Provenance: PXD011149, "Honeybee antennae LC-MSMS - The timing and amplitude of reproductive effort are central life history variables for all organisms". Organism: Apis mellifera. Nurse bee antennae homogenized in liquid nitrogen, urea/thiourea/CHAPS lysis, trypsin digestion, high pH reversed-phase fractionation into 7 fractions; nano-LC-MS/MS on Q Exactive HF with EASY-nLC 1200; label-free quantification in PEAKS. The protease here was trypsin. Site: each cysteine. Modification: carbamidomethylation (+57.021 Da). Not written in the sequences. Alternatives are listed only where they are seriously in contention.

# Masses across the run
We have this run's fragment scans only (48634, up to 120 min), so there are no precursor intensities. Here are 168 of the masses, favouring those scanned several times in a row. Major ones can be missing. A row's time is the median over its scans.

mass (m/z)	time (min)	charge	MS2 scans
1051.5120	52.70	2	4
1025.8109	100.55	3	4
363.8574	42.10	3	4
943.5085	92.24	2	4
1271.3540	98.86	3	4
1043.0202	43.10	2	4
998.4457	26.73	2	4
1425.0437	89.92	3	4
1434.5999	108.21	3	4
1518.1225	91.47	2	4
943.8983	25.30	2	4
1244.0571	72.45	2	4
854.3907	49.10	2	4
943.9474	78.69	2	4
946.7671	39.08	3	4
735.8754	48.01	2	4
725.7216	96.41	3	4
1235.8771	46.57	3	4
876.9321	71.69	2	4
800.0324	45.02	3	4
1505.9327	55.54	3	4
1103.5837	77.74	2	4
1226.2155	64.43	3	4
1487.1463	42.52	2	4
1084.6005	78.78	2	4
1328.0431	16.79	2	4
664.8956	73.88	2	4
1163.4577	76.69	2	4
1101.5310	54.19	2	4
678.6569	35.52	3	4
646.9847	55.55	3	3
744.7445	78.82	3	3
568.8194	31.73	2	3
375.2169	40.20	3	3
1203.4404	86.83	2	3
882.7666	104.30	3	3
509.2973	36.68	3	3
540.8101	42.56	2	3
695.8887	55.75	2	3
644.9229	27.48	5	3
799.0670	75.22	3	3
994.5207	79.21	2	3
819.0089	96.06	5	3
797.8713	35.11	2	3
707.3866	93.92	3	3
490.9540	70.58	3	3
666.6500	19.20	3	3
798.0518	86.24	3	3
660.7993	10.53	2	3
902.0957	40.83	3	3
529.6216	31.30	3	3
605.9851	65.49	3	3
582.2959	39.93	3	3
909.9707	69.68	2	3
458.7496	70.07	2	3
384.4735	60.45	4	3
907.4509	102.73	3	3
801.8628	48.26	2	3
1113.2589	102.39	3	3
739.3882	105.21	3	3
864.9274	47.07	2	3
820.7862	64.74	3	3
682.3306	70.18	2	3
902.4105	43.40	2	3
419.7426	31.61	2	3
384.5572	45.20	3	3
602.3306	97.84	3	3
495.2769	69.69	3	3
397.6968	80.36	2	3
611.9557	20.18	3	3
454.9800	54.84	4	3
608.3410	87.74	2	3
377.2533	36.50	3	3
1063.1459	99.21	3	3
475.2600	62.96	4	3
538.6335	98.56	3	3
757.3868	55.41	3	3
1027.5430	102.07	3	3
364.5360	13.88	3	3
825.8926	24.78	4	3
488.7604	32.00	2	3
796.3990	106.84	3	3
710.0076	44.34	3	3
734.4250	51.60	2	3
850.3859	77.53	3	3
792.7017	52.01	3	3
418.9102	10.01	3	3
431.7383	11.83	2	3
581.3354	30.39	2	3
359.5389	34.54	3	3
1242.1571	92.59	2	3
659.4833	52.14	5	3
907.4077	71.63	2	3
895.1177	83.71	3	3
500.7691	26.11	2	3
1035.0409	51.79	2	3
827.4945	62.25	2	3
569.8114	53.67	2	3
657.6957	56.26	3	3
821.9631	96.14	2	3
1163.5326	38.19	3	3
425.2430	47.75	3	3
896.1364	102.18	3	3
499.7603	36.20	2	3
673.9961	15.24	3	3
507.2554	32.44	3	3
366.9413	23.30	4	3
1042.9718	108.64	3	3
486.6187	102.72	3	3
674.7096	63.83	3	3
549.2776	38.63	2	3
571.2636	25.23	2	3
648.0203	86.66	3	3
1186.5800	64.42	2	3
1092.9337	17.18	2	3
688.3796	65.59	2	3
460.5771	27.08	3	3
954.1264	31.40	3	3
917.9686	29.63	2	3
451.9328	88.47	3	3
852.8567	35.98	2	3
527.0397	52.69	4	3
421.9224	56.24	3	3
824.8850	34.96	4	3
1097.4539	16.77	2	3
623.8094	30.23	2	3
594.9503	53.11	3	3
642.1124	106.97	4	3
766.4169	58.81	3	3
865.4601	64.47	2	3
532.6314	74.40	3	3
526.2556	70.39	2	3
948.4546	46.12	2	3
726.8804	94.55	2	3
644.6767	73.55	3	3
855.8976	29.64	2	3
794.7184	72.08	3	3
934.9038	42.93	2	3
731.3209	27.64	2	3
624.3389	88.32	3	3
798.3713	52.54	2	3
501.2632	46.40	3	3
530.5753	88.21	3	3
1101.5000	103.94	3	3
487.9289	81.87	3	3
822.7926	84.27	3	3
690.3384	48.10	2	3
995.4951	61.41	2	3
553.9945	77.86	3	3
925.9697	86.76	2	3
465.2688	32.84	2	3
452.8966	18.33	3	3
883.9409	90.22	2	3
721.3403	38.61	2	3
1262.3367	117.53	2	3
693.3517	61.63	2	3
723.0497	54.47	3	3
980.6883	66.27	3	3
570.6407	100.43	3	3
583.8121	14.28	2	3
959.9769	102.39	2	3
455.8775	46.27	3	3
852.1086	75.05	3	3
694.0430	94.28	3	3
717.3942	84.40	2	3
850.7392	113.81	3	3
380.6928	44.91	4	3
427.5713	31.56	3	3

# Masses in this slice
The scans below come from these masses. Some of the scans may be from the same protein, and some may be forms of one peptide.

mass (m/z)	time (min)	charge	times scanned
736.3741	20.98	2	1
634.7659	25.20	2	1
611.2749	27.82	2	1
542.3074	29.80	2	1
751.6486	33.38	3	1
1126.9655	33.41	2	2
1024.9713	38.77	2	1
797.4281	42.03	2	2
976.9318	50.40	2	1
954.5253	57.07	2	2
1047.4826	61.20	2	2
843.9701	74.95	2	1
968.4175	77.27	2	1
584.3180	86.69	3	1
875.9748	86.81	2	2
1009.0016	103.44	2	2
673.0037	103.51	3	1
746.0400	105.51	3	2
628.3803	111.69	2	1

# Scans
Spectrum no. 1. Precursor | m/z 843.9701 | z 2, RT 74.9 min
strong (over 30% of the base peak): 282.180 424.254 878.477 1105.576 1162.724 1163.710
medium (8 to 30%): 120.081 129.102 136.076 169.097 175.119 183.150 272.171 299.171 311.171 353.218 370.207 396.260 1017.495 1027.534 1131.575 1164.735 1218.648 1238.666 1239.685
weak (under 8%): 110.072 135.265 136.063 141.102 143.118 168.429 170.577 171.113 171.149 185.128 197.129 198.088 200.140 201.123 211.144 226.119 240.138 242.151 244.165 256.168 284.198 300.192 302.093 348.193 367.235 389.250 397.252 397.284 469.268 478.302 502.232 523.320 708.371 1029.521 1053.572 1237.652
Candidate: GLQAVIPQNYPFAIR (confidence 0.90)
Fragment ions:
175.119  y1
1105.576  y9
1218.648  y10
171.113  b2
299.171  b3
370.207  b4
143.118  a2
284.198  AVI internal
120.081  imm(F)
136.076  imm(Y)

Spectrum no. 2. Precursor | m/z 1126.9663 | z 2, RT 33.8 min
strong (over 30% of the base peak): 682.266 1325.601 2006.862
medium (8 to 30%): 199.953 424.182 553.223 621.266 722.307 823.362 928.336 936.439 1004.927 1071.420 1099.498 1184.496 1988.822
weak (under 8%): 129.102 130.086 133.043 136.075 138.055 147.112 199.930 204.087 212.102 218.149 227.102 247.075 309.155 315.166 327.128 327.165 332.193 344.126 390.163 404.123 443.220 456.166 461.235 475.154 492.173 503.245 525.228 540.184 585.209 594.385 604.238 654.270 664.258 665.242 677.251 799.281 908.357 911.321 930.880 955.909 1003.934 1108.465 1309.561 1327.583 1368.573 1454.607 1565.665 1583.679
Candidate: MDPPNDEEPEYITTCENAK (confidence 0.99)
Fragment ions:
147.112  y1
218.149  y2
332.193  y3
461.235  y4
621.266  y5
722.307  y6
823.362  y7
936.439  y8
1099.498  y9
1325.601  y11
1583.679  y13
2006.862  y17
1003.934  y17++
247.075  b2
344.126  b3
799.281  b7
928.336  b8
129.102  y1-H2O
130.086  y1-NH3
315.166  y3-NH3
443.220  y4-H2O
604.238  y5-NH3
1565.665  y13-H2O
1988.822  y17-H2O
212.102  PN internal
227.102  EP internal
309.155  PPN internal
327.128  PND internal
390.163  PEY internal
404.123  CEN internal
424.182  DPPN internal
492.173  TTCE internal
503.245  PEYI internal
553.223  PPNDE internal
682.266  PPNDEE internal
133.043  imm(C(cam))
136.075  imm(Y)

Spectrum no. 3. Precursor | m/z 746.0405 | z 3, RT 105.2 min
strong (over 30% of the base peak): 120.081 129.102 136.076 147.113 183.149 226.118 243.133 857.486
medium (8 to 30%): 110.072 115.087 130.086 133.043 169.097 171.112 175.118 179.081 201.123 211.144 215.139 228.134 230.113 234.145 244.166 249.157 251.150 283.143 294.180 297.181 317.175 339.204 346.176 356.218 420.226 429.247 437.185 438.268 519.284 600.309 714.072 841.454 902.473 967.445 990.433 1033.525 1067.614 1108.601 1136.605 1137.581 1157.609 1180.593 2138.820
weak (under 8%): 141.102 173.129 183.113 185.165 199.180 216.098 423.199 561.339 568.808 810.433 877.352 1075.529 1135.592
Candidate: VTQAATQAAANAAVNELMDAFK at M+1 (confidence 0.65)
Fragment ions:
147.113  y1
294.180  y2
183.113  y3++
967.445  y8
201.123  b2
129.102  y1-H2O
130.086  y1-NH3
173.129  a2
120.081  imm(F)

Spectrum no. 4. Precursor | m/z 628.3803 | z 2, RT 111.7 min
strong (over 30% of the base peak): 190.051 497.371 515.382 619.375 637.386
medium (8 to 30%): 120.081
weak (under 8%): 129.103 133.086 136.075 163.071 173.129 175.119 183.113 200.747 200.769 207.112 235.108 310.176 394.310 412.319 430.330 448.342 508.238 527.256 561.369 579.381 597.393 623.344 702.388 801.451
Candidate: KAVRAALLEER (confidence 0.60)
Fragment ions:
175.119  y1
801.451  y7
597.393  b6
183.113  b2-NH3
579.381  b6-H2O
619.375  prec-H2O++

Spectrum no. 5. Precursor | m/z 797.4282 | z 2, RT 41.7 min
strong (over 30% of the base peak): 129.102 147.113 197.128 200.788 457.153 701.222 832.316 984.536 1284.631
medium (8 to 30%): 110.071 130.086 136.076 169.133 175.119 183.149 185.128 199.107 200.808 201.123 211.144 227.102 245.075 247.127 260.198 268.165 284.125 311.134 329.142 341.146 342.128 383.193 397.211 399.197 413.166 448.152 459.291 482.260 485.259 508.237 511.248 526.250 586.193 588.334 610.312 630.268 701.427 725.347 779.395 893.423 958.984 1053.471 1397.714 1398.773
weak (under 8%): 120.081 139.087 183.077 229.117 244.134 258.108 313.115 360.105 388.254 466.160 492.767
Candidate: VPIGDQPADIEAQIK (confidence 0.99)
Fragment ions:
147.113  y1
260.198  y2
388.254  y3
459.291  y4
588.334  y5
701.427  y6
984.536  y9
492.767  y9++
1284.631  y12
1397.714  y13
197.128  b2
482.260  b5
610.312  b6
893.423  b9
129.102  y1-H2O
130.086  y1-NH3
169.133  a2
268.165  PIG internal
284.125  PAD internal
311.134  EAQ-H2O internal
329.142  EAQ internal
341.146  DQP internal
383.193  PIGD internal
511.248  PIGDQ internal
526.250  PADIE internal

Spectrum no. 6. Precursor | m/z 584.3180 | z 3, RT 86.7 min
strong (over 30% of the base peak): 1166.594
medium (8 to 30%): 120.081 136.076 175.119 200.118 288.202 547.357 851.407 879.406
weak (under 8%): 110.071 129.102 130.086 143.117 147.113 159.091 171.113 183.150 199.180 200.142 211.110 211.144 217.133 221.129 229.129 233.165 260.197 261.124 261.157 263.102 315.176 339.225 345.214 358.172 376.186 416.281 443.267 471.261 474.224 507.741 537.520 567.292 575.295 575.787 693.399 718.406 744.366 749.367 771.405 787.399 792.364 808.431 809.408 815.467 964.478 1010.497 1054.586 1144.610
Candidate: IFDFIVSNPPYIPTK (confidence 0.90)
Fragment ions:
147.113  y1
345.214  y3
815.467  y7
261.157  b2
376.186  b3
129.102  y1-H2O
130.086  y1-NH3
358.172  b3-H2O
233.165  a2
120.081  imm(F)
136.076  imm(Y)

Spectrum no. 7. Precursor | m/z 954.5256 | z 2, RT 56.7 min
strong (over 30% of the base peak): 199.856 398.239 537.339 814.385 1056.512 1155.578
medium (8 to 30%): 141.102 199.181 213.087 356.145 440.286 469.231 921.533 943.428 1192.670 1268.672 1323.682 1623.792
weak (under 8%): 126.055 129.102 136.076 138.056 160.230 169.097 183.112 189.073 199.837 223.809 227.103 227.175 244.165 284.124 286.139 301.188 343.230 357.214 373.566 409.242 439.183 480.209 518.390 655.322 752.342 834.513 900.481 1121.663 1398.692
Candidate: IIGDVSMATVSTPVPPPVK (confidence 0.90)
Fragment ions:
343.230  y3
440.286  y4
537.339  y5
834.513  y8
921.533  y9
1121.663  y11
1192.670  y12
227.175  b2
129.102  y1-H2O
199.181  a2
286.139  IGD internal
Probable co-eluting peptide: APDPEEIVLEGEETPGPK/2 at m/z 953.97, with b2 169.097, y2 244.165, b3 284.124, y3 301.188, y4 398.239, b7 752.342, y12 1268.672

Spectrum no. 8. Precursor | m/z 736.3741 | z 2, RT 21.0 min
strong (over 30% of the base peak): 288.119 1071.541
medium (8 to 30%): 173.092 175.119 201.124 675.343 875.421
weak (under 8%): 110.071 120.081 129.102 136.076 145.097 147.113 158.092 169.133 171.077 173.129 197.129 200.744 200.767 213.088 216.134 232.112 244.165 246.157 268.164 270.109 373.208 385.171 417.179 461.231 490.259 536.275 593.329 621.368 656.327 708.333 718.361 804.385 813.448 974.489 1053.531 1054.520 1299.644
Candidate: TADIPVAEGQSVER (confidence 0.99)
Fragment ions:
175.119  y1
490.259  y4
675.343  y6
804.385  y7
875.421  y8
974.489  y9
1071.541  y10
536.275  y10++
1299.644  y12
173.092  b2
288.119  b3
158.092  y1-NH3
1053.531  y10-H2O
1054.520  y10-NH3
270.109  b3-H2O
145.097  a2
169.133  PV-CO internal
197.129  PV internal
268.164  PVA internal

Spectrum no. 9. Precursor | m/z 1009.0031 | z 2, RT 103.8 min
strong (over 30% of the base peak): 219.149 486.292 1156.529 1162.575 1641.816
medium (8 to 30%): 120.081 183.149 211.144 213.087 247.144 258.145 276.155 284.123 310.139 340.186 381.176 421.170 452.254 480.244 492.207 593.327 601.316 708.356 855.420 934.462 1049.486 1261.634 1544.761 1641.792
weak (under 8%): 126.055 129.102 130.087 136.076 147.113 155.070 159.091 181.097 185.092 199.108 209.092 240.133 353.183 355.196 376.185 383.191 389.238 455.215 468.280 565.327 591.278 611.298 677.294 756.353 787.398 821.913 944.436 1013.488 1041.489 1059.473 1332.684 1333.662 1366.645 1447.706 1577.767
Candidate: FVEPPDAVLDFWDPIEK (confidence 0.99)
Fragment ions:
147.113  y1
276.155  y2
389.238  y3
486.292  y4
601.316  y5
787.398  y6
934.462  y7
1049.486  y8
1162.575  y9
1261.634  y10
1332.684  y11
1447.706  y12
1544.761  y13
1641.816  y14
247.144  b2
376.185  b3
756.353  b7
855.420  b8
129.102  y1-H2O
130.087  y1-NH3
258.145  y2-H2O
468.280  y4-H2O
219.149  a2
183.149  PI-CO internal
185.092  PD-CO internal
211.144  PI internal
213.087  PD internal
284.123  PDA internal
310.139  PPD internal
340.186  PIE internal
381.176  PPDA internal
383.191  PDAV internal
455.215  DPIE internal
480.244  PPDAV internal
593.327  PPDAVL internal
611.298  PDAVLD internal
120.081  imm(F)
159.091  imm(W)

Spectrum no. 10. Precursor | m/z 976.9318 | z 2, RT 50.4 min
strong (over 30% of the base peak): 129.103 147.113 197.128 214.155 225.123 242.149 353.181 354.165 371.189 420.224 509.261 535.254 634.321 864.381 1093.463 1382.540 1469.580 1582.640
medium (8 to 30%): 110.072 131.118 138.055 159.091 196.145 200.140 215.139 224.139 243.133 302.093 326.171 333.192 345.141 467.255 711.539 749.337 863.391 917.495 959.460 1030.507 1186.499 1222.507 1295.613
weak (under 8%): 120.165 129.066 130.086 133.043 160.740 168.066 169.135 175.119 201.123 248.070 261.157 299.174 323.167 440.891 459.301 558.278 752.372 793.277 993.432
Candidate: QLELSCETQDDVDSWK (confidence 0.99)
Fragment ions:
147.113  y1
333.192  y2
420.224  y3
535.254  y4
634.321  y5
749.337  y6
864.381  y7
1093.463  y9
1222.507  y10
1382.540  y11
1469.580  y12
1582.640  y13
242.149  b2
371.189  b3
129.103  y1-H2O
130.086  y1-NH3
224.139  b2-H2O
225.123  b2-NH3
353.181  b3-H2O
354.165  b3-NH3
467.255  b4-NH3
1186.499  b10-H2O
214.155  a2
201.123  LS internal
215.139  LE-CO internal
243.133  LE internal
248.070  SC internal
345.141  TQD internal
133.043  imm(C(cam))
159.091  imm(W)

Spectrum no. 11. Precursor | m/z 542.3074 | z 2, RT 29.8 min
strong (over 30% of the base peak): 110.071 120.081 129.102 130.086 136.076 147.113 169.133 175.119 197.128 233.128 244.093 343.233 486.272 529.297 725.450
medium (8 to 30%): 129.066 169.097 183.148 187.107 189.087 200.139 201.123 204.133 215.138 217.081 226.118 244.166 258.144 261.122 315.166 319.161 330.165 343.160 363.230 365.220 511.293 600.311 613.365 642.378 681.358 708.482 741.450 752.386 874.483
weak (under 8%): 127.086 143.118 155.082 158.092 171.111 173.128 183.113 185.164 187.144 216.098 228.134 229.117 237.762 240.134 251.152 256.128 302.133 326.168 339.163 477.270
Candidate: AGDVVLPLDGK (confidence 0.99)
Fragment ions:
147.113  y1
204.133  y2
319.161  y3
529.297  y5
642.378  y6
741.450  y7
129.066  b2
244.093  b3
343.160  b4
129.102  y1-H2O
130.086  y1-NH3
187.107  y2-NH3
302.133  y3-NH3
511.293  y5-H2O
216.098  a3
315.166  a4
326.168  PLD internal

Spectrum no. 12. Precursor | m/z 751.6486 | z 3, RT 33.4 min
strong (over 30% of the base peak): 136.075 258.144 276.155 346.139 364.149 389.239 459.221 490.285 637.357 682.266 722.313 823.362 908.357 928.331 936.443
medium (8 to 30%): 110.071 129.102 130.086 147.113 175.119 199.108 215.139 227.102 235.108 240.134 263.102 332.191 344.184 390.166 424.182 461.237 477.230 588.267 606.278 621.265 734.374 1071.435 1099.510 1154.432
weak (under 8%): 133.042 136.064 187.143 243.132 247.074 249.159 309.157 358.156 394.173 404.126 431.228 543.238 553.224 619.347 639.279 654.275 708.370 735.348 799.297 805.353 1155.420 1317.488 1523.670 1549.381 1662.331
The same neutral mass as scan 2, at another charge and at about the same time. The peaks in common include that scan's y1, y3, y4, y5, y6, y7, y8 and y9.
Candidate: MDPPNDEEPEYITTCENAK (confidence 0.99)
Fragment ions:
147.113  y1
332.191  y3
461.237  y4
621.265  y5
722.313  y6
823.362  y7
936.443  y8
1099.510  y9
247.074  b2
799.297  b7
928.331  b8
1154.432  b10
1317.488  b11
129.102  y1-H2O
130.086  y1-NH3
805.353  y7-H2O
309.157  PPN internal
390.166  PEY internal
404.126  CEN internal
424.182  DPPN internal
553.224  PPNDE internal
682.266  PPNDEE internal
133.042  imm(C(cam))
136.075  imm(Y)

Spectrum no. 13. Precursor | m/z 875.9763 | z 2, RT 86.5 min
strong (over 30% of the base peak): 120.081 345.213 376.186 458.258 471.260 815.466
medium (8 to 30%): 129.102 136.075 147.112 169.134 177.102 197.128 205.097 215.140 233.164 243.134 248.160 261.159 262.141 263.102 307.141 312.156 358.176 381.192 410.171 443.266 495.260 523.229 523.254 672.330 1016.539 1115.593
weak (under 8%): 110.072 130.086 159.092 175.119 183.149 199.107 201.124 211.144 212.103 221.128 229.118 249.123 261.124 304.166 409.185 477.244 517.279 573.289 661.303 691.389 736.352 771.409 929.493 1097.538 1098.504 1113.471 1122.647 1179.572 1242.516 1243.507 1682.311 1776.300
Same neutral mass as scan 6, at another charge and at about the same time. Recurring here: scan 6's b2, b3, y1, y3 and y7.
Candidate: IFDFIVSNPPYIPTK (confidence 0.99)
Fragment ions:
147.112  y1
248.160  y2
345.213  y3
815.466  y7
1016.539  y9
261.159  b2
376.186  b3
523.254  b4
129.102  y1-H2O
130.086  y1-NH3
358.176  b3-H2O
233.164  a2
495.260  a4
183.149  IP-CO internal
199.107  PT internal
211.144  IP internal
212.103  NP internal
261.124  PY internal
263.102  FD internal
410.171  FDF internal
471.260  PPYI internal
120.081  imm(F)
136.075  imm(Y)
Probable co-eluting peptide: GFGFVEFDDYDPVDK/2 at m/z 875.39, with b2 205.097, y2 262.141, b4 409.185, y4 458.258, y5 573.289, y6 736.352, y9 1113.471, y10 1242.516

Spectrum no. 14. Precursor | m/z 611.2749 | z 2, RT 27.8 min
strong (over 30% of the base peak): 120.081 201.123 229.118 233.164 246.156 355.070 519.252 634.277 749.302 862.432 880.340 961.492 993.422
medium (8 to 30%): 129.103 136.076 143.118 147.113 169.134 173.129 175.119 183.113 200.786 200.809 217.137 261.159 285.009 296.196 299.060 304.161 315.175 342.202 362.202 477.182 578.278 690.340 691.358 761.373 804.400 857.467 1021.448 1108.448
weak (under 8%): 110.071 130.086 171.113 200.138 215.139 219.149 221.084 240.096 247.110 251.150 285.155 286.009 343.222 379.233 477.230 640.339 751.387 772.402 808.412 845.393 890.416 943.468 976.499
Candidate: LDLMDDGTDAR (confidence 0.99)
Fragment ions:
175.119  y1
246.156  y2
519.252  y5
634.277  y6
749.302  y7
880.340  y8
993.422  y9
1108.448  y10
229.118  b2
342.202  b3
201.123  a2
Probable co-eluting peptide: IFVGNLTDNTK/2 at m/z 611.33, with y1 147.113, b2 261.159, y3 362.202, y4 477.230, y5 578.278, y6 691.358, y9 961.492

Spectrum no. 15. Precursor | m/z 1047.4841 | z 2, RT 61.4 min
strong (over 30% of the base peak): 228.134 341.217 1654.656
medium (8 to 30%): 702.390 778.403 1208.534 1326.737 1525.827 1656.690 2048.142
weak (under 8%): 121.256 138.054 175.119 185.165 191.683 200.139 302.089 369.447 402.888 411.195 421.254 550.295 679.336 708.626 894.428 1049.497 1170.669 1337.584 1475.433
Candidate: LNIVSDDESNNDVEEFVR (confidence 0.99)
Fragment ions:
175.119  y1
421.254  y3
550.295  y4
679.336  y5
778.403  y6
1208.534  y10
1337.584  y11
1654.656  y14
228.134  b2
341.217  b3
1656.690  b15-NH3
200.139  a2

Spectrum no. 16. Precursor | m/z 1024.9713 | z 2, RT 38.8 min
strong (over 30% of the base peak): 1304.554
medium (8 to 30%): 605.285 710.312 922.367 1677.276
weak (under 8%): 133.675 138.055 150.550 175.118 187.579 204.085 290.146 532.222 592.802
Candidate: ITDTDVVPVADSDDSIDDR at M+1 (confidence 0.90)
Fragment ions:
175.118  y1
290.146  y2
605.285  y5
922.367  y8
1304.554  y12

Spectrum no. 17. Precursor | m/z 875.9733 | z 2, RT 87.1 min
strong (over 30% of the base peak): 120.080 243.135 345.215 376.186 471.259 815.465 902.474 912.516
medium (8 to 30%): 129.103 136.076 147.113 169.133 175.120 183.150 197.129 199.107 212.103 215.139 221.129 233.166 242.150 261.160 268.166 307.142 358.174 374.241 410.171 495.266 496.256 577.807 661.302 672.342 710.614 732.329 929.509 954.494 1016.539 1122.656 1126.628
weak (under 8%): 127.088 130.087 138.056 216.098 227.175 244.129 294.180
Same neutral mass as scan 6, at another charge and at about the same time. Recurring here: that scan's b2, b3, y1, y3 and y7.
Candidate: IFDFIVSNPPYIPTK (confidence 0.99)
Fragment ions:
147.113  y1
345.215  y3
815.465  y7
929.509  y8
1016.539  y9
261.160  b2
376.186  b3
129.103  y1-H2O
130.087  y1-NH3
358.174  b3-H2O
233.166  a2
199.107  PT internal
212.103  NP internal
410.171  FDF internal
471.259  PPYI internal
120.080  imm(F)
136.076  imm(Y)

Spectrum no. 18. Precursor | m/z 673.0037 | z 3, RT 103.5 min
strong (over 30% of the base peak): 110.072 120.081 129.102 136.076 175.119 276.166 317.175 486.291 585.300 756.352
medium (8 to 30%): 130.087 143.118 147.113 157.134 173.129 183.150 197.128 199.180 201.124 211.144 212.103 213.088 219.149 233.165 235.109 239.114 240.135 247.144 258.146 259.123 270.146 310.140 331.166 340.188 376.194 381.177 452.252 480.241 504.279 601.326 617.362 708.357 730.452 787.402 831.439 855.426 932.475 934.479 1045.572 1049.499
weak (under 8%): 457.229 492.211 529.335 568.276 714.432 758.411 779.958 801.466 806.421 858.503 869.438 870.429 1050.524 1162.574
Same neutral mass as scan 9, at another charge and at about the same time. The peaks in common include scan 9's b8, y1, y4, y5, y6, y7, y8 and y9.
Candidate: FVEPPDAVLDFWDPIEK (confidence 0.99)
Fragment ions:
147.113  y1
486.291  y4
601.326  y5
787.402  y6
934.479  y7
1049.499  y8
1162.574  y9
247.144  b2
376.194  b3
756.352  b7
855.426  b8
129.102  y1-H2O
130.087  y1-NH3
258.146  y2-H2O
219.149  a2
310.140  PPD internal
340.188  PIE internal
381.177  PPDA internal
120.081  imm(F)

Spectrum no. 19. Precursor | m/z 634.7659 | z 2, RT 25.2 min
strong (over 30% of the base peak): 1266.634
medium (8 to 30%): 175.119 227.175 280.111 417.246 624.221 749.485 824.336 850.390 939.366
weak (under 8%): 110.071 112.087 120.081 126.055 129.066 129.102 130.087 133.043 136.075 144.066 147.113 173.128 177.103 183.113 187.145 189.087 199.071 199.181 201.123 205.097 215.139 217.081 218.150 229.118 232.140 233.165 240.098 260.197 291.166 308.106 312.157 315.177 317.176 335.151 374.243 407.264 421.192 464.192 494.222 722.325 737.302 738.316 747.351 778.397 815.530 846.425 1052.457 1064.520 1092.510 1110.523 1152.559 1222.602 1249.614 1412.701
Candidate: DTLDSLCECR (confidence 0.99)
Fragment ions:
175.119  y1
335.151  y2
464.192  y3
624.221  y4
737.302  y5
824.336  y6
939.366  y7
1052.457  y8
217.081  b2
199.071  b2-H2O
312.157  b3-H2O
189.087  a2
112.087  imm(R-NH3)
133.043  imm(C(cam))

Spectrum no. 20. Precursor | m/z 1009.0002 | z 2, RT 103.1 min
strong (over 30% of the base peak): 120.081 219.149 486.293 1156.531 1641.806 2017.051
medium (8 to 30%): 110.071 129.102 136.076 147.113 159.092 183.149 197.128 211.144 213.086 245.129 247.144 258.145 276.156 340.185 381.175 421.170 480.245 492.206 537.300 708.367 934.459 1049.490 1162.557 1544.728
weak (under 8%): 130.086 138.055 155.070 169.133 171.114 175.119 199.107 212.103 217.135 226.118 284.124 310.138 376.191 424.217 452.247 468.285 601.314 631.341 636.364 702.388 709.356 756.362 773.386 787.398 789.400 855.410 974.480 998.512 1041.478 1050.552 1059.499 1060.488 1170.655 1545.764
Same neutral mass as scan 18, at another charge and at about the same time. Shared peaks include scan 18's b8, y1, y4, y5, y6, y7, y8 and y9.
Candidate: FVEPPDAVLDFWDPIEK (confidence 0.99)
Fragment ions:
147.113  y1
276.156  y2
486.293  y4
601.314  y5
787.398  y6
934.459  y7
1049.490  y8
1162.557  y9
1641.806  y14
247.144  b2
376.191  b3
756.362  b7
855.410  b8
129.102  y1-H2O
130.086  y1-NH3
258.145  y2-H2O
468.285  y4-H2O
219.149  a2
171.114  AV internal
183.149  PI-CO internal
211.144  PI internal
213.086  PD internal
284.124  PDA internal
310.138  PPD internal
340.185  PIE internal
381.175  PPDA internal
480.245  PPDAV internal
120.081  imm(F)
159.092  imm(W)

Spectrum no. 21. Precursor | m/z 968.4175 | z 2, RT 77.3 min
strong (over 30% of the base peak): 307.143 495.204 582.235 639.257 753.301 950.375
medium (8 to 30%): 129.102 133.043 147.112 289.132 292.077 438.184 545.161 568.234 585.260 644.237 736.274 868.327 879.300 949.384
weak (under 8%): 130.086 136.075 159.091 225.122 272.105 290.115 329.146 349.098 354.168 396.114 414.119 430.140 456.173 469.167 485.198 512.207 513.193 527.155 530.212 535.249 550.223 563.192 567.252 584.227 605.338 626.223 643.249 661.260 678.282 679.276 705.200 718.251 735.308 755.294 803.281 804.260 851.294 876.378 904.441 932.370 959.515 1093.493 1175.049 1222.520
Relative to scan 10, this peptide measures about 17.03 Da lighter. Shared peaks include scan 10's y1, y4 and y10. Moved by the same mass: that scan's b2 to 225.122, b3 to 354.168.
Candidate: [Gln->pyro-Glu]-QLELSCETQDDVDSWK (confidence 0.90)
Fragment ions:
147.112  y1
535.249  y4
1093.493  y9
1222.520  y10
735.308  y12++
225.122  b2
354.168  b3
129.102  y1-H2O
130.086  y1-NH3
133.043  imm(C(cam))
159.091  imm(W)

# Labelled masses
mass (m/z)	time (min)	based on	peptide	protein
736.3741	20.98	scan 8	TADIPVAEGQSVER	Trichohyalin isoform X1 (A0A7M7GZL8)
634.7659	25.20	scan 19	DTLDSLCECR	peptide chain release factor N(5)-glutamine methyltransferase (A0A7M7R769)
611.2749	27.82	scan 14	LDLMDDGTDAR	Dynamin (A0A7M7L5J4)
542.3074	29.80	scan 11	AGDVVLPLDGK	Trichohyalin isoform X1 (A0A7M7GZL8)
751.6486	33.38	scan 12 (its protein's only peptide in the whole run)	MDPPNDEEPEYITTCENAK	aralkylamine N-acetyltransferase (A0A7M7MPN3) (rests on one peptide)
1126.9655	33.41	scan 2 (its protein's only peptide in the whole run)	MDPPNDEEPEYITTCENAK	aralkylamine N-acetyltransferase (A0A7M7MPN3) (rests on one peptide)
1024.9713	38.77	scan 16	ITDTDVVPVADSDDSIDDR at M+1	Trichohyalin isoform X1 (A0A7M7GZL8)
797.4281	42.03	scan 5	VPIGDQPADIEAQIK	Dynamin (A0A7M7L5J4)
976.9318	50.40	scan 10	QLELSCETQDDVDSWK	Dynamin (A0A7M7L5J4)
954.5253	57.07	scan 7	IIGDVSMATVSTPVPPPVK	Dynamin (A0A7M7L5J4)
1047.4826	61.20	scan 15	LNIVSDDESNNDVEEFVR	polyribonucleotide nucleotidyltransferase (A0A7M7GWU4)
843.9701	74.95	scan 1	GLQAVIPQNYPFAIR	polyribonucleotide nucleotidyltransferase (A0A7M7GWU4)
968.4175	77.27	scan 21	[Gln->pyro-Glu]-QLELSCETQDDVDSWK	Dynamin (A0A7M7L5J4)
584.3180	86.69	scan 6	IFDFIVSNPPYIPTK	peptide chain release factor N(5)-glutamine methyltransferase (A0A7M7R769)
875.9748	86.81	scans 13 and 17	IFDFIVSNPPYIPTK	peptide chain release factor N(5)-glutamine methyltransferase (A0A7M7R769)
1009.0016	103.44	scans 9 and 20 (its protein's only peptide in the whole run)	FVEPPDAVLDFWDPIEK	NADH dehydrogenase [ubiquinone] 1 beta subcomplex subunit 9 (A0A7M7R5Y7) (rests on one peptide)
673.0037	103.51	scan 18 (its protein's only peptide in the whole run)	FVEPPDAVLDFWDPIEK	NADH dehydrogenase [ubiquinone] 1 beta subcomplex subunit 9 (A0A7M7R5Y7) (rests on one peptide)
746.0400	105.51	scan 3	VTQAATQAAANAAVNELMDAFK at M+1 (uncertain)	Dynamin (A0A7M7L5J4), if the peptide is right
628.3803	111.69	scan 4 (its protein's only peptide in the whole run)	KAVRAALLEER (uncertain)	DEP domain-containing protein DDB_G0279099 isoform X1 (A0A7M7IR76), if the peptide is right (rests on one peptide)

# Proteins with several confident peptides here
- Scans 1 and 15: 2 peptides of polyribonucleotide nucleotidyltransferase (LOC413542, A0A7M7GWU4). These scans cover residues 268-285 and 453-467 of its 770 residues.
- Scans 5, 7, 10, 14 and 21: 4 peptides of Dynamin (LOC410923, A0A7M7L5J4). These scans cover residues 144-158, 208-218, 611-626 and 764-782 of its 910 residues. Scan 3 may belong here too.
- Scans 6, 13, 17 and 19: 2 peptides of peptide chain release factor N(5)-glutamine methyltransferase (LOC409833, A0A7M7R769). These scans cover residues 101-110 and 245-259 of its 349 residues.
- Scans 8, 11 and 16: 3 peptides of Trichohyalin isoform X1 (LOC100577498, A0A7M7GZL8). These scans cover residues 83-101, 111-121 and 1245-1258 of its 1627 residues.